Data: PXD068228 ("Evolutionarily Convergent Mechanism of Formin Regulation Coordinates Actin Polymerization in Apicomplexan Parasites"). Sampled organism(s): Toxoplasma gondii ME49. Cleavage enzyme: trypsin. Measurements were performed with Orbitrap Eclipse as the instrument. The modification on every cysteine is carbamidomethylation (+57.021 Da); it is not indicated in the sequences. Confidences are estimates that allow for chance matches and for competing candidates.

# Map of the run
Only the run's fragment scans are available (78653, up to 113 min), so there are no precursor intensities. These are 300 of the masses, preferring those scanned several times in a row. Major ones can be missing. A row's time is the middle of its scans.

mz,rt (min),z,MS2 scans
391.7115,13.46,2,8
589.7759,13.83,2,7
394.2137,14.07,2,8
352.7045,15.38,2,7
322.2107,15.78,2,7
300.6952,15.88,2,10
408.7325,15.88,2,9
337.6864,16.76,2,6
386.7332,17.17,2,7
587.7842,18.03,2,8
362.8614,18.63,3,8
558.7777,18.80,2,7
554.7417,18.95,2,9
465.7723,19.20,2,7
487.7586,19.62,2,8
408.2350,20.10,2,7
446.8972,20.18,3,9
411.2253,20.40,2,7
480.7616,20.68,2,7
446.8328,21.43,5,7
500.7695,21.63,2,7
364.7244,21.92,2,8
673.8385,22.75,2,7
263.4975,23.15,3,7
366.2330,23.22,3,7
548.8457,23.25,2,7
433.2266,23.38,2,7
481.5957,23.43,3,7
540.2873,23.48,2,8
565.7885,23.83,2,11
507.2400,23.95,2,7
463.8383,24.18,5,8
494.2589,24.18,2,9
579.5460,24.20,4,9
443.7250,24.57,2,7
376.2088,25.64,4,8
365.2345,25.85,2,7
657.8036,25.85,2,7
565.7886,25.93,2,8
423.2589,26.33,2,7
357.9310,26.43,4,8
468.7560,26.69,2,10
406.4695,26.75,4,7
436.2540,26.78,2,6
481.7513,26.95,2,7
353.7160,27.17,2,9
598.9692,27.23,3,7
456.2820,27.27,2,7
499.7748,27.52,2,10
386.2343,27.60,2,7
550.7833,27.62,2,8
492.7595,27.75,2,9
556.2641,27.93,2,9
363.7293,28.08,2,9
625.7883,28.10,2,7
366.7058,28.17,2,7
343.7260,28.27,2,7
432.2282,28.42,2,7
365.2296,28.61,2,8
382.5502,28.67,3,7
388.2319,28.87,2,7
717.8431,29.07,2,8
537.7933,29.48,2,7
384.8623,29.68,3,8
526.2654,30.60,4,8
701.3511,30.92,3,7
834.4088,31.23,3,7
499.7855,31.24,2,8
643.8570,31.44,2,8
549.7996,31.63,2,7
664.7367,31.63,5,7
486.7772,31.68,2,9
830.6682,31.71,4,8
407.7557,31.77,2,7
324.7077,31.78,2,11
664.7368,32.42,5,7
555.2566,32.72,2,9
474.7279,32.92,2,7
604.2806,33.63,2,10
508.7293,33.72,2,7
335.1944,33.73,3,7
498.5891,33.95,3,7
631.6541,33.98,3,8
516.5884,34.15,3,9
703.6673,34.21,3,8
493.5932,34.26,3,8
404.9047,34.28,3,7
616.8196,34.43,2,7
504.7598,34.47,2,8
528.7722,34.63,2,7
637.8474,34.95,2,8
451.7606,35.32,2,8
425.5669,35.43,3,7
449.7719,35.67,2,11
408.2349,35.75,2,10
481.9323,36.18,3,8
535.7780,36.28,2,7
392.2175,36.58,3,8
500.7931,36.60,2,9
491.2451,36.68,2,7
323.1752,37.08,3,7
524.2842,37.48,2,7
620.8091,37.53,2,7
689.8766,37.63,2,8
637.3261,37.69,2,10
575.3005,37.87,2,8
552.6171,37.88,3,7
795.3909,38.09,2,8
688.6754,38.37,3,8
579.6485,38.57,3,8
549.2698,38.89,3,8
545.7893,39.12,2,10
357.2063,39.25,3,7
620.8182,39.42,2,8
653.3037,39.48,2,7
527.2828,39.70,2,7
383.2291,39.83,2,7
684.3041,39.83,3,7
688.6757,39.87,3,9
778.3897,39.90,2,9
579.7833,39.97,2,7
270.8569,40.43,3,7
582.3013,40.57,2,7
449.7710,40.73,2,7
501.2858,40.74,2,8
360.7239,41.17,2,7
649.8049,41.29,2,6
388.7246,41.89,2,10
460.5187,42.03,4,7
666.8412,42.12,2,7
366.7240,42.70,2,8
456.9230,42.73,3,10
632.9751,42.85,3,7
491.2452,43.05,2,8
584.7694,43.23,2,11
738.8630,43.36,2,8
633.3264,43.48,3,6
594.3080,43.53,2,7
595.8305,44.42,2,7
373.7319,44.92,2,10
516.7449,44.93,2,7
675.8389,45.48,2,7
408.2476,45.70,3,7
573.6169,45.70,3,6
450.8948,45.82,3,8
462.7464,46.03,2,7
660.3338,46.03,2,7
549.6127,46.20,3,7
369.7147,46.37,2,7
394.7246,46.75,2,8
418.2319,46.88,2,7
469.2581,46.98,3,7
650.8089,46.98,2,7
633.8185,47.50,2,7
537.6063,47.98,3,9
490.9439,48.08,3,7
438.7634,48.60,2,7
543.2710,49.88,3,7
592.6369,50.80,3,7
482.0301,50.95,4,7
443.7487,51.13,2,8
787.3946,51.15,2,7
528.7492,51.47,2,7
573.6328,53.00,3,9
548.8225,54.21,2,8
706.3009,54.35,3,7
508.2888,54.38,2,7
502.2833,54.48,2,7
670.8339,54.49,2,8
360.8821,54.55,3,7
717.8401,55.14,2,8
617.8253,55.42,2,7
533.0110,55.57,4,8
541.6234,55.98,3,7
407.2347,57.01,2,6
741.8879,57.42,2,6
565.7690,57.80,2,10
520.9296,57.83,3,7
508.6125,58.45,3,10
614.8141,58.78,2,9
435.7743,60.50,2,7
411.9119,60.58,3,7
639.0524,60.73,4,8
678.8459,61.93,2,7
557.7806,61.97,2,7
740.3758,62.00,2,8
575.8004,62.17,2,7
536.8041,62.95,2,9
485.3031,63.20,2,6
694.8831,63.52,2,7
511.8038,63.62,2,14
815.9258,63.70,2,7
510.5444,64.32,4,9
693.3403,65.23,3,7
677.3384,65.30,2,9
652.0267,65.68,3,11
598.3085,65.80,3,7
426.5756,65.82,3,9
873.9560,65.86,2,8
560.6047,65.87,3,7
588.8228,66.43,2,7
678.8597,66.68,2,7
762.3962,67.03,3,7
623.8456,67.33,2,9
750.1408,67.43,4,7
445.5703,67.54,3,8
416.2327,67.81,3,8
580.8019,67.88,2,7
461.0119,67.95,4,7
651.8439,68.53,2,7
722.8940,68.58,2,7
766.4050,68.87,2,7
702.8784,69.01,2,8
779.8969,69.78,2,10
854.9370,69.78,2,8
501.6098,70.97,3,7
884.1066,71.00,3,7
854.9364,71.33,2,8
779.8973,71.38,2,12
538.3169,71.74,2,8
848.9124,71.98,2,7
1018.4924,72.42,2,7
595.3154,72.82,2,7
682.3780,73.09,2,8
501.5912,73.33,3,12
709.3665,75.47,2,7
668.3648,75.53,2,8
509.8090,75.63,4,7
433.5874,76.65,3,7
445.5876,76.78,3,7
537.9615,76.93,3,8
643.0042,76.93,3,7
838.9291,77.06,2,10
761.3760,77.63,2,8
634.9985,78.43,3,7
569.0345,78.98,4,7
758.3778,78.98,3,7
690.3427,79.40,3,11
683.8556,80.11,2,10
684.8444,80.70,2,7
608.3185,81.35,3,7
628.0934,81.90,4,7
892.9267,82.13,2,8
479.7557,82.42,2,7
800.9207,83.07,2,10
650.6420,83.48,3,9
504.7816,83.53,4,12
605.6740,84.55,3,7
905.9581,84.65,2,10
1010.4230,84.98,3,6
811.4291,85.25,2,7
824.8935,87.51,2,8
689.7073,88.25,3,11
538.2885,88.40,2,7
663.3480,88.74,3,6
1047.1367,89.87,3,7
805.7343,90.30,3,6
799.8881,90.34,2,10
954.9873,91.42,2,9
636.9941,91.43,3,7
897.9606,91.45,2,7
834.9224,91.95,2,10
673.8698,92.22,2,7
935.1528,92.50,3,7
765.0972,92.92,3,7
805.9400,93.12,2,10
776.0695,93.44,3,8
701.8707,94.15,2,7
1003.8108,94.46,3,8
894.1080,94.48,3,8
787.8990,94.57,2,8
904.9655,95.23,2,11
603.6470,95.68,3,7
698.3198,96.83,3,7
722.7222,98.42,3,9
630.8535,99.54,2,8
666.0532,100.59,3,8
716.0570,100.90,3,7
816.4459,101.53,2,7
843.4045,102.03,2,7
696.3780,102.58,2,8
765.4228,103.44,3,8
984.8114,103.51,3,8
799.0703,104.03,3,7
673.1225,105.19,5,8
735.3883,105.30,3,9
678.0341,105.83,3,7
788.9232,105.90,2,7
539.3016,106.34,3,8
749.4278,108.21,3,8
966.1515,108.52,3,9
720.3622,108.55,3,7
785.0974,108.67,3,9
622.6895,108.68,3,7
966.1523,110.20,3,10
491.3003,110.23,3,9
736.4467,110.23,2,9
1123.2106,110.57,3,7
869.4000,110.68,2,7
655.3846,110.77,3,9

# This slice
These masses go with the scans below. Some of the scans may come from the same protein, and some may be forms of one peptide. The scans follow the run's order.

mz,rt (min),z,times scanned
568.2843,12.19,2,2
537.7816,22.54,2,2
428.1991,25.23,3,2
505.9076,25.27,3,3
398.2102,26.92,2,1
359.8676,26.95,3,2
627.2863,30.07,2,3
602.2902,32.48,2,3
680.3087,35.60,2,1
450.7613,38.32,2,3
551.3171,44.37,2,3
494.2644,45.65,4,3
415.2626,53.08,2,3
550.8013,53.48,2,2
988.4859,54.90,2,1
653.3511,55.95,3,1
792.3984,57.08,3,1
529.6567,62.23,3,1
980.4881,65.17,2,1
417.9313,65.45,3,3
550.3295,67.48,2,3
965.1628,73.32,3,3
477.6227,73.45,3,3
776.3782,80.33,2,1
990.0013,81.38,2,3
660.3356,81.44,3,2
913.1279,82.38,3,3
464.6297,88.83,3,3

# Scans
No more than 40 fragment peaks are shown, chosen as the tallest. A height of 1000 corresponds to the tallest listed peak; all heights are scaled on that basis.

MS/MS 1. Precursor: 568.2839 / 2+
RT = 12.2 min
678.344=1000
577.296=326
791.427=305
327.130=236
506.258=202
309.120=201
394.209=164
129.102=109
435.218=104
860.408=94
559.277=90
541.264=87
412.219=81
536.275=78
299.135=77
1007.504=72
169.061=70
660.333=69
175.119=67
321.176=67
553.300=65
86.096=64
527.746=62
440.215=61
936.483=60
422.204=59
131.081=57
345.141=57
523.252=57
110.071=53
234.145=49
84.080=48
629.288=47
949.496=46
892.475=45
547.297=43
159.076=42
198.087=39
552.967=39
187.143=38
Labelled peaks:
m/z 234.145: y2
m/z 321.176: y3
m/z 435.218: y4
m/z 506.258: y5
m/z 577.296: y6
m/z 678.344: y7
m/z 791.427: y8
m/z 892.475: y9
m/z 949.496: y10
m/z 345.141: b4
m/z 559.277: b6
m/z 129.102: y1-H2O
m/z 660.333: y7-H2O
m/z 169.061: b2-H2O
m/z 327.130: b4-H2O
m/z 440.215: b5-H2O
m/z 541.264: b6-H2O
m/z 159.076: a2
m/z 84.080: imm(K-NH3)
m/z 86.096: imm(L/I)
Suggested sequence: EGGTITAANSSK 0.99

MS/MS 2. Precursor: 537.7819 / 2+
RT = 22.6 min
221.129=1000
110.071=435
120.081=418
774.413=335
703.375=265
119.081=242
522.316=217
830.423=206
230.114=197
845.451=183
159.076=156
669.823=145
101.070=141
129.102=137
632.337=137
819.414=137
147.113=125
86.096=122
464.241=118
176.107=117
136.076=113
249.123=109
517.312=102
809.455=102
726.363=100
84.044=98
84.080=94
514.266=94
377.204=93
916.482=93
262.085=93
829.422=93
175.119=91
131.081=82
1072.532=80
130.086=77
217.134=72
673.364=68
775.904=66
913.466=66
Labelled peaks:
m/z 175.119: y1
m/z 517.312: y5
m/z 632.337: y6
m/z 703.375: y7
m/z 774.413: y8
m/z 845.451: y9
m/z 916.482: y10
m/z 159.076: b2
m/z 230.114: b3
m/z 131.081: a2
m/z 86.096: imm(L/I)
Suggested sequence: SAAAAADAAISR 0.99

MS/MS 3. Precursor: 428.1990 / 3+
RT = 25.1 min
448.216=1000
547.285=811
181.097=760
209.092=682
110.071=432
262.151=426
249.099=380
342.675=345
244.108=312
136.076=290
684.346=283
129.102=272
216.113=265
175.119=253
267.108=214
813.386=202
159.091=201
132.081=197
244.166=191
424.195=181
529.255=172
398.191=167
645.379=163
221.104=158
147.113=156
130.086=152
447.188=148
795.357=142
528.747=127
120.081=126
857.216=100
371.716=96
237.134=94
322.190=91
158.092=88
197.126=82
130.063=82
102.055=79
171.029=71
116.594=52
Labelled peaks:
m/z 175.119: y1
m/z 262.151: y2
m/z 448.216: y4
m/z 547.285: y5
m/z 684.346: y6
m/z 342.675: y6(2+)
m/z 813.386: y7
m/z 528.747: y9(2+)
m/z 158.092: y1-NH3
m/z 398.191: y7-H2O(2+)
m/z 209.092: b2-H2O
m/z 102.055: a1
m/z 216.113: internal-GW-CO
m/z 237.134: internal-HV
m/z 244.108: internal-GW
m/z 249.099: internal-EH-H2O
m/z 267.108: internal-EH
m/z 110.071: imm(H)
m/z 159.091: imm(W)
Suggested sequence: EPGWEHVGESR 0.99

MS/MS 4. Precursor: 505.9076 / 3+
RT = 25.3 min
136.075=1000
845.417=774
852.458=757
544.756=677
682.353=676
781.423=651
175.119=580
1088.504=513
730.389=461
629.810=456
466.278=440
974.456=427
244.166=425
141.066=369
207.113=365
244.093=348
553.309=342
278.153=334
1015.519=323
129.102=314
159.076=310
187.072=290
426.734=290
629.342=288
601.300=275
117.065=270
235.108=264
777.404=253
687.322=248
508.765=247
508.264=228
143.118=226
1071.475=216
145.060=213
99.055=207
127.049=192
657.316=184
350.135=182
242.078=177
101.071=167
Labelled peaks:
m/z 175.119: y1
m/z 466.278: y3
m/z 553.309: y4
m/z 682.353: y5
m/z 781.423: y6
m/z 852.458: y7
m/z 426.734: y7(2+)
m/z 1015.519: y8
m/z 508.264: y8(2+)
m/z 601.300: y10(2+)
m/z 187.072: b2
m/z 159.076: a2
m/z 207.113: internal-AY-CO
m/z 235.108: internal-AY
m/z 244.093: internal-DQ
m/z 350.135: internal-DAY
m/z 101.071: imm(Q)
m/z 136.075: imm(Y)
m/z 508.765: y8(2+) M+1
Suggested sequence: ADQDAYAVESYKR 0.99

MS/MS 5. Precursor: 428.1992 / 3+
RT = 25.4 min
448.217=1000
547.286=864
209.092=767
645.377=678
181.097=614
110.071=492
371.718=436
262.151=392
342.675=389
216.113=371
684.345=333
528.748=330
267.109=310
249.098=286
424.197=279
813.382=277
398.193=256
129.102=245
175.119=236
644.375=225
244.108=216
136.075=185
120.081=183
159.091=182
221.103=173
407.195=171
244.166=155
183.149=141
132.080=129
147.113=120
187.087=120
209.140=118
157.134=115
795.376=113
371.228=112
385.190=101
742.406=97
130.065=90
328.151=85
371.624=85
The same precursor as scan 3 and at about the same time. Shared peaks include that scan's y1, y2, y4, y5, y6, y6(2+), y7 and y9(2+).
Labelled peaks:
m/z 175.119: y1
m/z 262.151: y2
m/z 448.217: y4
m/z 547.286: y5
m/z 684.345: y6
m/z 342.675: y6(2+)
m/z 813.382: y7
m/z 407.195: y7(2+)
m/z 528.748: y9(2+)
m/z 795.376: y7-H2O
m/z 398.193: y7-H2O(2+)
m/z 209.092: b2-H2O
m/z 216.113: internal-GW-CO
m/z 244.108: internal-GW
m/z 249.098: internal-EH-H2O
m/z 267.109: internal-EH
m/z 110.071: imm(H)
m/z 159.091: imm(W)
Suggested sequence: EPGWEHVGESR 0.99

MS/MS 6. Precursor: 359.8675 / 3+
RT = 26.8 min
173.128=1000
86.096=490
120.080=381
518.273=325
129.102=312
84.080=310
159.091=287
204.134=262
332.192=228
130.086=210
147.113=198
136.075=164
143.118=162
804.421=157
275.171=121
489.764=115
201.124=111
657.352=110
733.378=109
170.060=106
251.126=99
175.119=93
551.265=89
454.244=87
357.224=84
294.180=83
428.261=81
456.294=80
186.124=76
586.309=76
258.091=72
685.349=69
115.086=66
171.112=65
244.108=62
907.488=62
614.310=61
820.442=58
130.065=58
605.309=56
Labelled peaks:
m/z 147.113: y1
m/z 294.180: y2
m/z 551.265: y4
m/z 820.442: y6
m/z 907.488: y7
m/z 454.244: y7(2+)
m/z 489.764: y8(2+)
m/z 171.112: b2
m/z 129.102: y1-H2O
m/z 130.086: y1-NH3
m/z 143.118: a2
m/z 357.224: internal-SLR
m/z 428.261: internal-ASLR
m/z 84.080: imm(K-NH3)
m/z 86.096: imm(L/I)
m/z 120.080: imm(F)
Suggested sequence: VASLRPCFK 0.99

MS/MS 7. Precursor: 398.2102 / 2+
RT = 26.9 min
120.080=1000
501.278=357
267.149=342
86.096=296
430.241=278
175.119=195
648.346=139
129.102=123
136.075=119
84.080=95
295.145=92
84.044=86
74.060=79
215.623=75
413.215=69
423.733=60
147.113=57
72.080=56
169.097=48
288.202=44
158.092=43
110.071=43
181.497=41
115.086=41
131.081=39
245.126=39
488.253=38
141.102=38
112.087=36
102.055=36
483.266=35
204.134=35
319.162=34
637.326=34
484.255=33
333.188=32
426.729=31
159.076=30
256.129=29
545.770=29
Labelled peaks:
m/z 175.119: y1
m/z 333.188: y3
m/z 430.241: y4
m/z 215.623: y4(2+)
m/z 501.278: y5
m/z 648.346: y6
m/z 295.145: b2
m/z 158.092: y1-NH3
m/z 245.126: y2-NH3
m/z 413.215: y4-NH3
m/z 483.266: y5-H2O
m/z 484.255: y5-NH3
m/z 267.149: a2
m/z 131.081: internal-AS-CO
m/z 141.102: internal-AP-CO
m/z 159.076: internal-AS
m/z 169.097: internal-AP
m/z 256.129: internal-PAS
m/z 112.087: imm(R-NH3)
m/z 120.080: imm(F)
Suggested sequence: FFAPASR 0.99

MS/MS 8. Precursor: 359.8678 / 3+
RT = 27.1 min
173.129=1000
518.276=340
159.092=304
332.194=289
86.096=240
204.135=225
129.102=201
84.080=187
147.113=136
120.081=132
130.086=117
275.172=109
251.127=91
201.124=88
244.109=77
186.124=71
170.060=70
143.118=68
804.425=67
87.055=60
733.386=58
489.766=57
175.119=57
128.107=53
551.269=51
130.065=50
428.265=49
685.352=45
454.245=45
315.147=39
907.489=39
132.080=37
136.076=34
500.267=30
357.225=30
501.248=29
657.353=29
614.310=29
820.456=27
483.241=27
Same precursor as scan 6 and at about the same time. Shared peaks include scan 6's y1, y4, y6, y7, y7(2+) and y8(2+).
Labelled peaks:
m/z 147.113: y1
m/z 551.269: y4
m/z 820.456: y6
m/z 907.489: y7
m/z 454.245: y7(2+)
m/z 489.766: y8(2+)
m/z 129.102: y1-H2O
m/z 130.086: y1-NH3
m/z 143.118: a2
m/z 84.080: imm(K-NH3)
m/z 86.096: imm(L/I)
m/z 120.081: imm(F)
Suggested sequence: VASLRPCFK 0.99

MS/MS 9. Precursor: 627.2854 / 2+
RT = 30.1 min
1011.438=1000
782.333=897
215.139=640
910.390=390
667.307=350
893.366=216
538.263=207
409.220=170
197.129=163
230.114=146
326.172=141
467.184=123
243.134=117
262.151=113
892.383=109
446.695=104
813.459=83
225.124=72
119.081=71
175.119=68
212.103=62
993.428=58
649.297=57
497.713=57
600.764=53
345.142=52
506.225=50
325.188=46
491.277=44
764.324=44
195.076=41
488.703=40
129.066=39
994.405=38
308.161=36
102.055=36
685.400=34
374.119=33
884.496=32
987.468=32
Labelled peaks:
m/z 175.119: y1
m/z 262.151: y2
m/z 409.220: y3
m/z 538.263: y4
m/z 667.307: y5
m/z 782.333: y6
m/z 910.390: y7
m/z 1011.438: y8
m/z 506.225: y8(2+)
m/z 243.134: b2
m/z 649.297: y5-H2O
m/z 764.324: y6-H2O
m/z 892.383: y7-H2O
m/z 893.366: y7-NH3
m/z 446.695: y7-H2O(2+)
m/z 993.428: y8-H2O
m/z 994.405: y8-NH3
m/z 497.713: y8-NH3(2+)
m/z 225.124: b2-H2O
m/z 326.172: b3-H2O
m/z 102.055: a1
m/z 215.139: a2
m/z 212.103: internal-TQ-H2O
m/z 230.114: internal-TQ
m/z 345.142: internal-TQD
m/z 374.119: internal-DEE
Suggested sequence: EITQDEEFSR 0.99

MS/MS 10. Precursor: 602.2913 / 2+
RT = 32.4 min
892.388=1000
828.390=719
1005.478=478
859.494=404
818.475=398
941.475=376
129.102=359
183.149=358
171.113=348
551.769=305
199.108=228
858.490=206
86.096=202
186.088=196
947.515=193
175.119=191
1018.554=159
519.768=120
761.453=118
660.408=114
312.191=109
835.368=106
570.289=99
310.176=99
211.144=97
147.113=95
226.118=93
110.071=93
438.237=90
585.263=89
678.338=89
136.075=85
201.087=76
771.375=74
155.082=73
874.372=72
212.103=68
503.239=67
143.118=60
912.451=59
Labelled peaks:
m/z 147.113: y1
m/z 310.176: y2
m/z 438.237: y4
m/z 585.263: y5
m/z 835.368: y7
m/z 892.388: y8
m/z 1005.478: y9
m/z 503.239: y9(2+)
m/z 551.769: y10(2+)
m/z 199.108: b2
m/z 312.191: b3
m/z 129.102: y1-H2O
m/z 828.390: y8-CH4SO
m/z 874.372: y8-H2O
m/z 941.475: y9-CH4SO
m/z 519.768: y10-CH4SO(2+)
m/z 171.113: a2
m/z 570.289: parent-CH4SO(2+)
m/z 183.149: internal-PI-CO
m/z 211.144: internal-PI
m/z 86.096: imm(L/I)
m/z 136.075: imm(Y)
Suggested sequence: TPIGSYM[Oxidation]GAYK 0.99

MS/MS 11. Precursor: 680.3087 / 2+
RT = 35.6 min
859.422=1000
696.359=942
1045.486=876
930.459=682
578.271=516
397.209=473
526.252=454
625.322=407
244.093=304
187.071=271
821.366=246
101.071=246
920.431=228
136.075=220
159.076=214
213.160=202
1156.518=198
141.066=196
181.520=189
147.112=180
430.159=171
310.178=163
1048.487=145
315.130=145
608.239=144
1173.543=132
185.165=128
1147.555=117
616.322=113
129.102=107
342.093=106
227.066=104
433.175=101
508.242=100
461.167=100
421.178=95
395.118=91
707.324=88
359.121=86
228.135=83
Compared with scan 4, the neutral mass is about 156.10 Da lighter. Recurring here: that scan's b2. Moved by the same mass: scan 4's y3 to 310.178 (y2 here), y4 to 397.209 (y3 here), y5 to 526.252 (y4 here), y6 to 625.322 (y5 here), y7 to 696.359 (y6 here).
Labelled peaks:
m/z 147.112: y1
m/z 310.178: y2
m/z 397.209: y3
m/z 526.252: y4
m/z 625.322: y5
m/z 696.359: y6
m/z 859.422: y7
m/z 930.459: y8
m/z 1045.486: y9
m/z 1173.543: y10
m/z 187.071: b2
m/z 315.130: b3
m/z 430.159: b4
m/z 129.102: y1-H2O
m/z 508.242: y4-H2O
m/z 1156.518: y10-NH3
m/z 578.271: y10-H2O(2+)
m/z 159.076: a2
m/z 244.093: internal-DQ
m/z 359.121: internal-DQD
m/z 101.071: imm(Q)
m/z 136.075: imm(Y)
Suggested sequence: ADQDAYAVESYK 0.99

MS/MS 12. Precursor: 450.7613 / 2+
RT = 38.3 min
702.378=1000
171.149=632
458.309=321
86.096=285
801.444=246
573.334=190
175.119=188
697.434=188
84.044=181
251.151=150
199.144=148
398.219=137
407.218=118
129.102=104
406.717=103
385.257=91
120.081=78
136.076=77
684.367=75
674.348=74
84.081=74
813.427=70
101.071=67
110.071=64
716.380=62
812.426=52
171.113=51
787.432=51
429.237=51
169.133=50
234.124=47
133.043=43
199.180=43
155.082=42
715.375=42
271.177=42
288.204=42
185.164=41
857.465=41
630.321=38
Labelled peaks:
m/z 175.119: y1
m/z 288.204: y2
m/z 458.309: y4
m/z 573.334: y5
m/z 702.378: y6
m/z 801.444: y7
m/z 199.144: b2
m/z 271.177: y2-NH3
m/z 684.367: y6-H2O
m/z 171.149: a2
m/z 171.113: internal-GL
m/z 84.044: imm(E-H2O)
m/z 86.096: imm(L/I)
Suggested sequence: VVEDGLLR 0.99
Probably mixed in: LHFMSQPTCPSKPLR (4+), giving b2 251.151, y3 385.257, b3 398.219, y6 697.434, y7 857.465

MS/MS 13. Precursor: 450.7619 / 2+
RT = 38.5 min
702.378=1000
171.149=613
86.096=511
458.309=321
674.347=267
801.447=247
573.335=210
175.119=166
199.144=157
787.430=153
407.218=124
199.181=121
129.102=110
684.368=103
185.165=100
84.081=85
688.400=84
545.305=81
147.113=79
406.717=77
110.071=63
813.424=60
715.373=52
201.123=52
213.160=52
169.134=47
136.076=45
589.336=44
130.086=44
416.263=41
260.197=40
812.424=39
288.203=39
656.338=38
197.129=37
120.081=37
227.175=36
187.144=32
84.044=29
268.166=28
Same precursor as scan 12 and at about the same time. Shared peaks include scan 12's b2, y1, y2, y4, y5, y6 and y7.
Labelled peaks:
m/z 175.119: y1
m/z 288.203: y2
m/z 458.309: y4
m/z 573.335: y5
m/z 702.378: y6
m/z 801.447: y7
m/z 199.144: b2
m/z 684.368: y6-H2O
m/z 171.149: a2
m/z 199.181: internal-LL-CO
m/z 227.175: internal-LL
m/z 84.044: imm(E-H2O)
m/z 86.096: imm(L/I)
Suggested sequence: VVEDGLLR 0.99

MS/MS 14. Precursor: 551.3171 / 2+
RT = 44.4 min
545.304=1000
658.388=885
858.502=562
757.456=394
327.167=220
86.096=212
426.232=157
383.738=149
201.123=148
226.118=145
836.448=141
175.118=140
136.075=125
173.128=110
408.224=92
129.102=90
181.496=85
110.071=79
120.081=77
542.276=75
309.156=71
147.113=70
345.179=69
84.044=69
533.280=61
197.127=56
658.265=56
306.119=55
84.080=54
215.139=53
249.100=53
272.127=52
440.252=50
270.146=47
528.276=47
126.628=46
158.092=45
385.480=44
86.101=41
Labelled peaks:
m/z 175.118: y1
m/z 545.304: y5
m/z 658.388: y6
m/z 757.456: y7
m/z 858.502: y8
m/z 345.179: b4
m/z 158.092: y1-NH3
m/z 528.276: y5-NH3
m/z 226.118: b3-H2O
m/z 327.167: b4-H2O
m/z 426.232: b5-H2O
m/z 173.128: internal-VT-CO
m/z 201.123: internal-VT
m/z 86.096: imm(L/I)
Suggested sequence: GSVTVLPSSVR 0.99

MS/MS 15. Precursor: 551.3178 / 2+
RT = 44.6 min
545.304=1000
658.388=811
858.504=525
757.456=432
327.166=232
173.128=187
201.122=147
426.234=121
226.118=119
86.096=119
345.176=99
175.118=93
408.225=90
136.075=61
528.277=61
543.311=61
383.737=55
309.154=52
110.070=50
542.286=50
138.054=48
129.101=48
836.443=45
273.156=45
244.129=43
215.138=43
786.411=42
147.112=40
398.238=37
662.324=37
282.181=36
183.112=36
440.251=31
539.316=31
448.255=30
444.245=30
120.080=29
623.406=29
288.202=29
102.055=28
The same precursor as scan 14 and at about the same time. Shared peaks include that scan's b4, y1, y5, y6, y7 and y8.
Labelled peaks:
m/z 175.118: y1
m/z 448.255: y4
m/z 545.304: y5
m/z 273.156: y5(2+)
m/z 658.388: y6
m/z 757.456: y7
m/z 858.504: y8
m/z 244.129: b3
m/z 345.176: b4
m/z 444.245: b5
m/z 528.277: y5-NH3
m/z 226.118: b3-H2O
m/z 327.166: b4-H2O
m/z 426.234: b5-H2O
m/z 539.316: b6-H2O
m/z 173.128: internal-VT-CO
m/z 183.112: internal-VT-H2O
m/z 201.122: internal-VT
m/z 86.096: imm(L/I)
Suggested sequence: GSVTVLPSSVR 0.99

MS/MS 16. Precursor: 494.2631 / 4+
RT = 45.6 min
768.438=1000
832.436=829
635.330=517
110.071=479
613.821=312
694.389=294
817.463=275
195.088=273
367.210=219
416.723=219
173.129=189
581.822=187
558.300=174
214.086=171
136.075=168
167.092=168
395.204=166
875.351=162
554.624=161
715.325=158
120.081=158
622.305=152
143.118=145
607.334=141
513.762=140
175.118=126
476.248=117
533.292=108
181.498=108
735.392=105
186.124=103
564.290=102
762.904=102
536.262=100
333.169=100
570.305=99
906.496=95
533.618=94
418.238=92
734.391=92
Labelled peaks:
m/z 175.118: y1
m/z 418.238: y4
m/z 622.305: y6
m/z 735.392: y7
m/z 832.436: y8
m/z 416.723: y8(2+)
m/z 513.762: y10(2+)
m/z 570.305: y11(2+)
m/z 613.821: y12(2+)
m/z 734.391: y15(2+)
m/z 762.904: y16(2+)
m/z 554.624: y17(3+)
m/z 564.290: b6
m/z 635.330: b7
m/z 558.300: y6-CH4SO
m/z 768.438: y8-CH4SO
m/z 476.248: y9-H2O(2+)
m/z 581.822: y12-CH4SO(2+)
m/z 186.124: a2
m/z 607.334: a7
m/z 167.092: internal-HG-CO
m/z 195.088: internal-HG
m/z 395.204: internal-SLGH
m/z 110.071: imm(H)
Suggested sequence: VNVHGGAISLGHPLGM[Oxidation]SGVR 0.99

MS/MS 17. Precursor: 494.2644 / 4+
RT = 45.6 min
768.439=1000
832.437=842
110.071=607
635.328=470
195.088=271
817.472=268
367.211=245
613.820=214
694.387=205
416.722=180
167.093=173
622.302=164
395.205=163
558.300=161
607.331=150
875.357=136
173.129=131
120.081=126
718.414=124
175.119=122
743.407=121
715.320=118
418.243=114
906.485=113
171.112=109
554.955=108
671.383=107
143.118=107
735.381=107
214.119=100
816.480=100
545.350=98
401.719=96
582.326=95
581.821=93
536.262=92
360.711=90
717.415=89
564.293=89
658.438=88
Same precursor as scan 16 and at about the same time. The peaks in common include that scan's b7, y1, y4, y6, y7, y8, y8(2+) and y12(2+).
Labelled peaks:
m/z 175.119: y1
m/z 418.243: y4
m/z 622.302: y6
m/z 735.381: y7
m/z 832.437: y8
m/z 416.722: y8(2+)
m/z 613.820: y12(2+)
m/z 214.119: b2
m/z 564.293: b6
m/z 635.328: b7
m/z 558.300: y6-CH4SO
m/z 671.383: y7-CH4SO
m/z 768.439: y8-CH4SO
m/z 581.821: y12-CH4SO(2+)
m/z 607.331: a7
m/z 395.205: internal-SLGH
m/z 110.071: imm(H)
m/z 582.326: y12-CH4SO(2+) M+1
Suggested sequence: VNVHGGAISLGHPLGM[Oxidation]SGVR 0.90

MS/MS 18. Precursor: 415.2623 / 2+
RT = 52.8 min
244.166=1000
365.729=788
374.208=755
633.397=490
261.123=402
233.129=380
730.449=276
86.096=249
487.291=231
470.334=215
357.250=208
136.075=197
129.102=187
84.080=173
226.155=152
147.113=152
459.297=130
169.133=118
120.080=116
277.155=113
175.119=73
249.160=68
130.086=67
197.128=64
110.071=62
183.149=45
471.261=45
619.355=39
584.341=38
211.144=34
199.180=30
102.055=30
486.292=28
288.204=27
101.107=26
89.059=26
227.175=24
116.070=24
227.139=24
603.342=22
Labelled peaks:
m/z 147.113: y1
m/z 244.166: y2
m/z 357.250: y3
m/z 470.334: y4
m/z 633.397: y5
m/z 730.449: y6
m/z 365.729: y6(2+)
m/z 197.128: b2
m/z 129.102: y1-H2O
m/z 130.086: y1-NH3
m/z 226.155: y2-H2O
m/z 227.139: y2-NH3
m/z 169.133: a2
m/z 183.149: internal-LP-CO
m/z 199.180: internal-LL-CO
m/z 211.144: internal-LP
m/z 227.175: internal-LL
m/z 233.129: internal-PY-CO
m/z 249.160: internal-YL-CO
m/z 261.123: internal-PY
m/z 277.155: internal-YL
m/z 374.208: internal-PYL
m/z 487.291: internal-PYLL
m/z 584.341: internal-PYLLP
m/z 84.080: imm(K-NH3)
m/z 86.096: imm(L/I)
m/z 101.107: imm(K)
m/z 136.075: imm(Y)
Suggested sequence: VPYLLPK 0.99

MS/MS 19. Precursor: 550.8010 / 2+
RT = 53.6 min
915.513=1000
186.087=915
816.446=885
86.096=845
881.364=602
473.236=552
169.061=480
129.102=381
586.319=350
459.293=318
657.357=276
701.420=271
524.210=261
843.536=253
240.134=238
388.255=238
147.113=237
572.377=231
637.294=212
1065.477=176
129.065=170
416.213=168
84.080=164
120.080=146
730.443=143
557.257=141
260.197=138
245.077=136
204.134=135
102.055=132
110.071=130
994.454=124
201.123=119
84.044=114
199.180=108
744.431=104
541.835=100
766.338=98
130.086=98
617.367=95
Labelled peaks:
m/z 147.113: y1
m/z 260.197: y2
m/z 388.255: y4
m/z 459.293: y5
m/z 572.377: y6
m/z 701.420: y7
m/z 816.446: y8
m/z 915.513: y9
m/z 186.087: b2
m/z 129.102: y1-H2O
m/z 130.086: y1-NH3
m/z 169.061: b2-NH3
m/z 129.065: internal-AG
m/z 245.077: internal-DE
m/z 84.044: imm(E-H2O)
m/z 84.080: imm(K-NH3)
m/z 86.096: imm(L/I)
m/z 102.055: imm(E)
Suggested sequence: GQVDEIAGALK 0.99

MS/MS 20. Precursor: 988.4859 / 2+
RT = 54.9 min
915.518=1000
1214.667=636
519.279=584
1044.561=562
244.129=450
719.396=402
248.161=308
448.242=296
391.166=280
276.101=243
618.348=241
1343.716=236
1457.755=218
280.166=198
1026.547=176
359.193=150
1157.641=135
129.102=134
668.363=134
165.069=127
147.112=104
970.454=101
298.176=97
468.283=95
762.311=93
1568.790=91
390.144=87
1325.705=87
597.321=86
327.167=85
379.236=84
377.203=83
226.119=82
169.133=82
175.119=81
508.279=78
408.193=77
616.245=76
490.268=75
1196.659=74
Labelled peaks:
m/z 147.112: y1
m/z 248.161: y2
m/z 377.203: y3
m/z 448.242: y4
m/z 519.279: y5
m/z 618.348: y6
m/z 719.396: y7
m/z 915.518: y9
m/z 1044.561: y10
m/z 1157.641: y11
m/z 1214.667: y12
m/z 1343.716: y13
m/z 1457.755: y14
m/z 244.129: b3
m/z 391.166: b4
m/z 762.311: b7
m/z 129.102: y1-H2O
m/z 359.193: y3-H2O
m/z 1026.547: y10-H2O
m/z 1196.659: y12-H2O
m/z 1325.705: y13-H2O
m/z 1568.790: y15-NH3
m/z 226.119: b3-H2O
m/z 327.167: b4-CH4SO
m/z 616.245: b6-NH3
m/z 276.101: internal-M[Oxidation]Q
m/z 280.166: internal-PVT-H2O
m/z 298.176: internal-PVT
m/z 390.144: internal-M[Oxidation]QN
m/z 468.283: internal-PVTVA
Suggested sequence: SGVM[Oxidation]QNEGIEPVTVAAETK 0.99

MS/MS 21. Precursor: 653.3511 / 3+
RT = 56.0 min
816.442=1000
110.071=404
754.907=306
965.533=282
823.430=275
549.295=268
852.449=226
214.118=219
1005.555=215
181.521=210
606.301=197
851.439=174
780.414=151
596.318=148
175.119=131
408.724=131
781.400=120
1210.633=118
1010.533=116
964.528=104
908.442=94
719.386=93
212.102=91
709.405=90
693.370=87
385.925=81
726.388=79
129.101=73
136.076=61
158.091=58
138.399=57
Against scan 16, the neutral mass is about 15.99 Da lighter. Recurring here: scan 16's y1. Moved by the same mass, divided by the ion's charge: scan 16's y6 to 606.301, y7 to 719.386, y8 to 816.442, y8(2+) to 408.724, y15(2+) to 726.388.
Labelled peaks:
m/z 175.119: y1
m/z 606.301: y6
m/z 719.386: y7
m/z 816.442: y8
m/z 408.724: y8(2+)
m/z 1010.533: y10
m/z 1210.633: y12
m/z 726.388: y15(2+)
m/z 754.907: y16(2+)
m/z 823.430: y17(2+)
m/z 549.295: y17(3+)
m/z 214.118: b2
m/z 1005.555: b11
m/z 158.091: y1-NH3
m/z 110.071: imm(H)
Suggested sequence: VNVHGGAISLGHPLGMSGVR 0.99

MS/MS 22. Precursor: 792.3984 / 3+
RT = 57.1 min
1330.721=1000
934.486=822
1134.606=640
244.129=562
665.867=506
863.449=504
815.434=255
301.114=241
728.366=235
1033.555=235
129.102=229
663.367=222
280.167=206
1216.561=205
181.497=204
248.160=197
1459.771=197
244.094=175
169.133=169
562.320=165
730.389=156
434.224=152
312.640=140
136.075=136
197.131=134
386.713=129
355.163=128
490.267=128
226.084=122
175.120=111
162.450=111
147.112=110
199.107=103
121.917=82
Relative to scan 20, the neutral mass is about 399.22 Da heavier. The peaks in common include scan 20's b3, y1 and y2.
Labelled peaks:
m/z 147.112: y1
m/z 248.160: y2
m/z 434.224: y4
m/z 562.320: y5
m/z 663.367: y6
m/z 863.449: y8
m/z 934.486: y9
m/z 1033.555: y10
m/z 1134.606: y11
m/z 1330.721: y13
m/z 665.867: y13(2+)
m/z 1459.771: y14
m/z 730.389: y14(2+)
m/z 815.434: y16(2+)
m/z 244.129: b3
m/z 129.102: y1-H2O
m/z 169.133: internal-PV-CO
m/z 197.131: internal-PV
m/z 226.084: internal-NE-H2O
m/z 244.094: internal-NE
m/z 301.114: internal-NEG
Suggested sequence: SGVMQNEGIEPVTVAAETKGETK 0.99

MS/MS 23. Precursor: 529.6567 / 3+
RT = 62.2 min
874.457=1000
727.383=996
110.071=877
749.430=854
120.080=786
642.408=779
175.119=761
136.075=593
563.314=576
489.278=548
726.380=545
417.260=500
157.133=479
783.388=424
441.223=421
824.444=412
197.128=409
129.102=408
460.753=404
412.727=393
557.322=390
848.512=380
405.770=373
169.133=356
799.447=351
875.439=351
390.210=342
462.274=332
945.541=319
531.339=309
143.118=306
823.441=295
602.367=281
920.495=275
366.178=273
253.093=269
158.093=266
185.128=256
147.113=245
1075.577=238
Labelled peaks:
m/z 175.119: y1
m/z 390.210: y4
m/z 489.278: y5
m/z 602.367: y6
m/z 749.430: y7
m/z 417.260: b3
m/z 642.408: b5
m/z 158.093: y1-NH3
m/z 120.080: imm(F)
Suggested sequence: RFLPKPVFLVSGAR 0.99

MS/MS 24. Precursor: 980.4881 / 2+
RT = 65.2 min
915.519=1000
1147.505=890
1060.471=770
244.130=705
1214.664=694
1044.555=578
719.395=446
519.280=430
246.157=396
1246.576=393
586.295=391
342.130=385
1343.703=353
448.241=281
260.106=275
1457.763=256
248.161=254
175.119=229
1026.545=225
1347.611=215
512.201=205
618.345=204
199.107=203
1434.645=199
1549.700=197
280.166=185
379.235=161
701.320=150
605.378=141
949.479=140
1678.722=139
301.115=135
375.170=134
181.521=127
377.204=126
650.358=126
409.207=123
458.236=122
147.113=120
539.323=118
Compared with scan 20, the neutral mass is about 16.00 Da lighter. Shared peaks include scan 20's y5, y6, y7, y9, y10, y12, y13 and y14. Moved by the same mass: that scan's b4 to 375.170.
Labelled peaks:
m/z 147.113: y1
m/z 248.161: y2
m/z 377.204: y3
m/z 448.241: y4
m/z 519.280: y5
m/z 618.345: y6
m/z 719.395: y7
m/z 915.519: y9
m/z 1044.555: y10
m/z 1214.664: y12
m/z 1343.703: y13
m/z 1457.763: y14
m/z 244.130: b3
m/z 375.170: b4
m/z 1026.545: y10-H2O
m/z 260.106: internal-MQ
m/z 301.115: internal-NEG
m/z 539.323: internal-PVTVAA
Suggested sequence: SGVMQNEGIEPVTVAAETK 0.99

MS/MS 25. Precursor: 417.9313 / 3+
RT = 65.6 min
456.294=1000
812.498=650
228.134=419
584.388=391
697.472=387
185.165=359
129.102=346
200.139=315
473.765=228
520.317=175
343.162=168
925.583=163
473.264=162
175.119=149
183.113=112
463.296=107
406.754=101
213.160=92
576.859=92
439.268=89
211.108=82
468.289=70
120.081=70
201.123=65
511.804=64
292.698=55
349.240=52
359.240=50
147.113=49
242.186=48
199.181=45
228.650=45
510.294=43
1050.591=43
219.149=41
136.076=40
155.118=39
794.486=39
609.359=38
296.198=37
Labelled peaks:
m/z 175.119: y1
m/z 359.240: y3
m/z 456.294: y4
m/z 228.650: y4(2+)
m/z 584.388: y5
m/z 292.698: y5(2+)
m/z 697.472: y6
m/z 349.240: y6(2+)
m/z 812.498: y7
m/z 406.754: y7(2+)
m/z 925.583: y8
m/z 463.296: y8(2+)
m/z 520.317: y9(2+)
m/z 576.859: y10(2+)
m/z 213.160: b2
m/z 439.268: y4-NH3
m/z 794.486: y7-H2O
m/z 511.804: y9-NH3(2+)
m/z 185.165: a2
m/z 200.139: internal-LN-CO
m/z 228.134: internal-LN
m/z 242.186: internal-IK
m/z 343.162: internal-NLD
Suggested sequence: VLNLDIKPLAR 0.99

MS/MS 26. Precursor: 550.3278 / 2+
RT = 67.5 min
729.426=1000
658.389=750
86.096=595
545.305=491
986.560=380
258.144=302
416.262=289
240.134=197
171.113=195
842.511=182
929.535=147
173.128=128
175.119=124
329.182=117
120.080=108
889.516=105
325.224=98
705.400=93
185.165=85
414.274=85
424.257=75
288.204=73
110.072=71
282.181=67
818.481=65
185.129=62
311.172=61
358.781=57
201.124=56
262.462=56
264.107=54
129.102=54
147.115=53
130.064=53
Labelled peaks:
m/z 175.119: y1
m/z 288.204: y2
m/z 416.262: y4
m/z 545.305: y5
m/z 658.389: y6
m/z 729.426: y7
m/z 842.511: y8
m/z 929.535: y9
m/z 986.560: y10
m/z 171.113: b2
m/z 258.144: b3
m/z 240.134: b3-H2O
m/z 424.257: b5-H2O
m/z 173.128: internal-SL-CO
m/z 185.129: internal-LA
m/z 201.124: internal-SL
m/z 329.182: internal-GSLA
m/z 86.096: imm(L/I)
Suggested sequence: LGSLAIEGALR 0.99

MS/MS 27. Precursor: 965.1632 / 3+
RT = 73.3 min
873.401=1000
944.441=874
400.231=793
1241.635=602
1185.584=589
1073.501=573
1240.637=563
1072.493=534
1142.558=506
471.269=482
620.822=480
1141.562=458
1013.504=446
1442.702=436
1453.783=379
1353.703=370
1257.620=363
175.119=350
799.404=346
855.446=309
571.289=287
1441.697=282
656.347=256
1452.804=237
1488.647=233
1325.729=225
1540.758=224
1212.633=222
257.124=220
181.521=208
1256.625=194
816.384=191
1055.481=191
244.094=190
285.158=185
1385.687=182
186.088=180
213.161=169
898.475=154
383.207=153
Labelled peaks:
m/z 175.119: y1
m/z 400.231: y3
m/z 471.269: y4
m/z 656.347: y6
m/z 816.384: y7
m/z 873.401: y8
m/z 944.441: y9
m/z 1072.493: y10
m/z 1185.584: y11
m/z 1256.625: y12
m/z 1441.697: y14
m/z 1540.758: y15
m/z 799.404: b8
m/z 898.475: b9
m/z 1013.504: b10
m/z 1141.562: b11
m/z 571.289: b11(2+)
m/z 1240.637: b12
m/z 620.822: b12(2+)
m/z 1353.703: b13
m/z 1452.804: b14
m/z 383.207: y3-NH3
m/z 1055.481: y10-NH3
m/z 1212.633: a12
m/z 1325.729: a13
m/z 186.088: internal-GQ
m/z 213.161: internal-VI
m/z 244.094: internal-DQ
m/z 257.124: internal-GQA
m/z 285.158: internal-VGQ
m/z 1073.501: y10 M+1
m/z 1142.558: b11 M+1
m/z 1241.635: b12 M+1
m/z 1442.702: y14 M+1
Suggested sequence: RAGIEGSQVDQVIVGQALQAGCGQAPQR 0.99

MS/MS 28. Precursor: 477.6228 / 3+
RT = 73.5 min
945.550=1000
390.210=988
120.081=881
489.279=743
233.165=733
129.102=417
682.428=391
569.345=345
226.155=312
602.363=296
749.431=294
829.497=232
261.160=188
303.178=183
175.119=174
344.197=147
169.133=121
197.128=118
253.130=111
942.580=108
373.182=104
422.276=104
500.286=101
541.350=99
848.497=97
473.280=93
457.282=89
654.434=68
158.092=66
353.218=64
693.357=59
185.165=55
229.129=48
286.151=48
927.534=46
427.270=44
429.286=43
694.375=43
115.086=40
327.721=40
Against scan 23, this peptide measures about 156.10 Da lighter. Recurring here: that scan's y1, y4, y5, y6 and y7. Moved by the same mass: scan 23's b3 to 261.160 (b2 here).
Labelled peaks:
m/z 175.119: y1
m/z 303.178: y3
m/z 390.210: y4
m/z 489.279: y5
m/z 602.363: y6
m/z 749.431: y7
m/z 848.497: y8
m/z 945.550: y9
m/z 473.280: y9(2+)
m/z 261.160: b2
m/z 682.428: b6
m/z 829.497: b7
m/z 942.580: b8
m/z 158.092: y1-NH3
m/z 229.129: y2-NH3
m/z 286.151: y3-NH3
m/z 373.182: y4-NH3
m/z 927.534: y9-H2O
m/z 233.165: a2
m/z 654.434: a6
m/z 169.133: internal-PV-CO
m/z 197.128: internal-PV
m/z 226.155: internal-PK
m/z 344.197: internal-PVF
m/z 422.276: internal-PKPV
m/z 457.282: internal-PVFL
m/z 569.345: internal-PKPVF
m/z 120.081: imm(F)
Suggested sequence: FLPKPVFLVSGAR 0.99

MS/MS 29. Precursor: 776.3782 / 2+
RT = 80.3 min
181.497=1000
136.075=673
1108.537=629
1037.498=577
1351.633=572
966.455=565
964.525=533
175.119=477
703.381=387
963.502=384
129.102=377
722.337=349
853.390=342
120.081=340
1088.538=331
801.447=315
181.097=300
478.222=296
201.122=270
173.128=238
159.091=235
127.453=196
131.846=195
Labelled peaks:
m/z 478.222: y4
m/z 722.337: y6
m/z 853.390: y7
m/z 966.455: y8
m/z 1037.498: y9
m/z 1108.537: y10
m/z 1351.633: y13
m/z 201.122: b2
m/z 129.102: y1-H2O
m/z 173.128: a2
Suggested sequence: ISDGAAALMLMSEDK 0.90

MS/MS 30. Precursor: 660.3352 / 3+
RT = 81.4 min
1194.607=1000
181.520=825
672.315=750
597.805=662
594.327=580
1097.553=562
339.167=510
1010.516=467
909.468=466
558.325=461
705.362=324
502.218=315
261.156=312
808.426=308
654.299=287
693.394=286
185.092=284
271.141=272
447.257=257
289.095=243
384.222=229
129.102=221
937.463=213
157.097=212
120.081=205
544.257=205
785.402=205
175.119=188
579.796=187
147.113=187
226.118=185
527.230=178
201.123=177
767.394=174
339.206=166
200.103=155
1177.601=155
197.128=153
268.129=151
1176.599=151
Labelled peaks:
m/z 147.113: y1
m/z 261.156: y2
m/z 447.257: y4
m/z 594.327: y5
m/z 693.394: y6
m/z 808.426: y7
m/z 909.468: y8
m/z 1010.516: y9
m/z 1097.553: y10
m/z 1194.607: y11
m/z 597.805: y11(2+)
m/z 200.103: b2
m/z 271.141: b3
m/z 384.222: b4
m/z 544.257: b5
m/z 672.315: b7
m/z 785.402: b8
m/z 129.102: y1-H2O
m/z 1176.599: y11-H2O
m/z 527.230: b5-NH3
m/z 654.299: b7-H2O
m/z 767.394: b8-H2O
m/z 157.097: internal-PS-CO
m/z 185.092: internal-PS
m/z 289.095: internal-CAG
m/z 339.206: internal-AGIP
m/z 502.218: internal-PSTTD
m/z 120.081: imm(F)
m/z 1177.601: y11-H2O M+1
Suggested sequence: QAALCAGIPSTTDVFSVNK 0.99

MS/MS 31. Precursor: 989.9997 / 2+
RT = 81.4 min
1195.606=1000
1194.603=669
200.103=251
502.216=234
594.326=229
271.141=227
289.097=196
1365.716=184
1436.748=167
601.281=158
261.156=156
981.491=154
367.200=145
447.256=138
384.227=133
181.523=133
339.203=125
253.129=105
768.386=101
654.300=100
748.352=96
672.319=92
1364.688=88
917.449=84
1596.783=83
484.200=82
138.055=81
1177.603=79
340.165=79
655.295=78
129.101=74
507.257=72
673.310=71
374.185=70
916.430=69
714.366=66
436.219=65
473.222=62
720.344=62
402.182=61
Same neutral mass as scan 30, at another charge and at about the same time. The peaks in common include scan 30's b2, b3, b4, b7, y2, y4, y5 and y11.
Labelled peaks:
m/z 261.156: y2
m/z 447.256: y4
m/z 594.326: y5
m/z 1194.603: y11
m/z 200.103: b2
m/z 271.141: b3
m/z 384.227: b4
m/z 672.319: b7
m/z 129.101: y1-H2O
m/z 917.449: y18-NH3(2+)
m/z 253.129: b3-H2O
m/z 367.200: b4-NH3
m/z 654.300: b7-H2O
m/z 655.295: b7-NH3
m/z 981.491: parent-NH3(2+)
m/z 289.097: internal-CAG
m/z 339.203: internal-AGIP
m/z 402.182: internal-LCAG
m/z 502.216: internal-PSTTD
m/z 601.281: internal-PSTTDV
Suggested sequence: QAALCAGIPSTTDVFSVNK 0.99

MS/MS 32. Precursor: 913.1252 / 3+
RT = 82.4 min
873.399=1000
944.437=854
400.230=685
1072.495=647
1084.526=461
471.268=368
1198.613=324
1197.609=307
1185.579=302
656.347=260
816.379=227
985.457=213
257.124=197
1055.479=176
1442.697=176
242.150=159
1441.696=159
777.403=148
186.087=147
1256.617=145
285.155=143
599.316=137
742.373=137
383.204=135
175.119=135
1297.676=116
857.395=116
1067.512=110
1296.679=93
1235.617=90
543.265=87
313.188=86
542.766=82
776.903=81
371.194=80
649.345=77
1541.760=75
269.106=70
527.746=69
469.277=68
Against scan 27, this peptide measures about 156.11 Da lighter. Shared peaks include that scan's y6, y7, y8, y9, y10, y11, y12 and y14. Moved by the same mass: scan 27's b9 to 742.373 (b8 here), b10 to 857.395 (b9 here), b11 to 985.457 (b10 here), b12 to 1084.526 (b11 here), b13 to 1197.609 (b12 here).
Labelled peaks:
m/z 175.119: y1
m/z 400.230: y3
m/z 471.268: y4
m/z 656.347: y6
m/z 816.379: y7
m/z 873.399: y8
m/z 944.437: y9
m/z 1072.495: y10
m/z 1185.579: y11
m/z 1256.617: y12
m/z 1441.696: y14
m/z 242.150: b3
m/z 371.194: b4
m/z 742.373: b8
m/z 857.395: b9
m/z 985.457: b10
m/z 1084.526: b11
m/z 1197.609: b12
m/z 1296.679: b13
m/z 383.204: y3-NH3
m/z 186.087: internal-GQ
m/z 257.124: internal-GQA
m/z 285.155: internal-VGQ
m/z 313.188: internal-QAL
m/z 1198.613: b12 M+1
m/z 1297.676: b13 M+1
m/z 1442.697: y14 M+1
Suggested sequence: AGIEGSQVDQVIVGQALQAGCGQAPQR 0.99

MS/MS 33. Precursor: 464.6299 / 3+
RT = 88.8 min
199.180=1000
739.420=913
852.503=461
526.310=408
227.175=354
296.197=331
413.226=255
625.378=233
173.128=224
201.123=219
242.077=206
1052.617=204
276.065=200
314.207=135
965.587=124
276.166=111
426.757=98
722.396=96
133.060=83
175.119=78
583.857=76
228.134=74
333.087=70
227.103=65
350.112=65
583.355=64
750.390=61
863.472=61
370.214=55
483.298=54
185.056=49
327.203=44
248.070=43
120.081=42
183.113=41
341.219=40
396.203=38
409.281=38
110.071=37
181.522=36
Labelled peaks:
m/z 175.119: y1
m/z 276.166: y2
m/z 413.226: y3
m/z 526.310: y4
m/z 625.378: y5
m/z 739.420: y6
m/z 370.214: y6(2+)
m/z 852.503: y7
m/z 426.757: y7(2+)
m/z 965.587: y8
m/z 483.298: y8(2+)
m/z 1052.617: y9
m/z 583.355: y10(2+)
m/z 227.175: b2
m/z 722.396: y6-NH3
m/z 409.281: b4-H2O
m/z 199.180: a2
m/z 173.128: internal-LS-CO
m/z 183.113: internal-LS-H2O
m/z 201.123: internal-LS
m/z 228.134: internal-IN
m/z 296.197: internal-ILS-H2O
m/z 314.207: internal-ILS
m/z 327.203: internal-INV
m/z 341.219: internal-LIN
m/z 110.071: imm(H)
m/z 583.857: y10(2+) M+1
Suggested sequence: IILSLINVLHTR 0.99

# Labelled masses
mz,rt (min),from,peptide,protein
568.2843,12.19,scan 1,EGGTITAANSSK,Acetyl-CoA acetyltransferase (A0A125YTZ3)
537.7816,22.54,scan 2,SAAAAADAAISR,Uncharacterized protein (S8EY94)
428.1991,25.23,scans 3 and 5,EPGWEHVGESR,Uncharacterized protein (S8EY94)
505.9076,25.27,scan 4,ADQDAYAVESYKR,Acetyl-CoA acetyltransferase (A0A125YTZ3)
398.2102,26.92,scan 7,FFAPASR,Uncharacterized protein (S8EY94)
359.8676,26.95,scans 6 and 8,VASLRPCFK,Acetyl-CoA acetyltransferase (A0A125YTZ3)
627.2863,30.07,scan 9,EITQDEEFSR,Acetyl-CoA acetyltransferase (A0A125YTZ3)
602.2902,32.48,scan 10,TPIGSYM[Oxidation]GAYK,Acetyl-CoA acetyltransferase (A0A125YTZ3)
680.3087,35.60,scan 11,ADQDAYAVESYK,Acetyl-CoA acetyltransferase (A0A125YTZ3)
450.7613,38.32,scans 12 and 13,VVEDGLLR,Uncharacterized protein (S8EY94)
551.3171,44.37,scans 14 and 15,GSVTVLPSSVR,Uncharacterized protein (S8EY94)
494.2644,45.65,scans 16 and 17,VNVHGGAISLGHPLGM[Oxidation]SGVR,Acetyl-CoA acetyltransferase (A0A125YTZ3)
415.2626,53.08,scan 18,VPYLLPK,Acetyl-CoA acetyltransferase (A0A125YTZ3)
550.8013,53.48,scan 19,GQVDEIAGALK,Uncharacterized protein (S8EY94)
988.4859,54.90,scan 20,SGVM[Oxidation]QNEGIEPVTVAAETK,Acetyl-CoA acetyltransferase (A0A125YTZ3)
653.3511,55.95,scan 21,VNVHGGAISLGHPLGMSGVR,Acetyl-CoA acetyltransferase (A0A125YTZ3)
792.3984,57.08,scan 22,SGVMQNEGIEPVTVAAETKGETK,Acetyl-CoA acetyltransferase (A0A125YTZ3)
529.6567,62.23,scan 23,RFLPKPVFLVSGAR,Acetyl-CoA acetyltransferase (A0A125YTZ3)
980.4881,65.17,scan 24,SGVMQNEGIEPVTVAAETK,Acetyl-CoA acetyltransferase (A0A125YTZ3)
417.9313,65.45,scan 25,VLNLDIKPLAR,Acetyl-CoA acetyltransferase (A0A125YTZ3)
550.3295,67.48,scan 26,LGSLAIEGALR,Acetyl-CoA acetyltransferase (A0A125YTZ3)
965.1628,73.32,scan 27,RAGIEGSQVDQVIVGQALQAGCGQAPQR,Acetyl-CoA acetyltransferase (A0A125YTZ3)
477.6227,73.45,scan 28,FLPKPVFLVSGAR,Acetyl-CoA acetyltransferase (A0A125YTZ3)
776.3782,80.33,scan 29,ISDGAAALMLMSEDK,Acetyl-CoA acetyltransferase (A0A125YTZ3)
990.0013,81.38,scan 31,QAALCAGIPSTTDVFSVNK,Acetyl-CoA acetyltransferase (A0A125YTZ3)
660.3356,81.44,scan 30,QAALCAGIPSTTDVFSVNK,Acetyl-CoA acetyltransferase (A0A125YTZ3)
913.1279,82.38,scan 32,AGIEGSQVDQVIVGQALQAGCGQAPQR,Acetyl-CoA acetyltransferase (A0A125YTZ3)
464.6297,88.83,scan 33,IILSLINVLHTR,Acetyl-CoA acetyltransferase (A0A125YTZ3)

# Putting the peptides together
- Scans 1, 4, 6, 8, 9, 10, 11, 16, 17, 18, 20, 21, 22, 23, 24, 25, 26, 27, 28, 29, 30, 31, 32 and 33: 19 peptides of Acetyl-CoA acetyltransferase (TGME49_301120, A0A125YTZ3). These scans cover residues 17-41, 48-105, 140-146, 193-205, 212-244, 250-258, 260-297 and 358-389 of its 413 residues.
- Scans 2, 3, 5, 7, 12, 13, 14, 15 and 19: 6 peptides of Uncharacterized protein (TGME49_270050, S8EY94). These scans cover residues 37-66, 212-222, 309-319 and 455-462 of its 463 residues.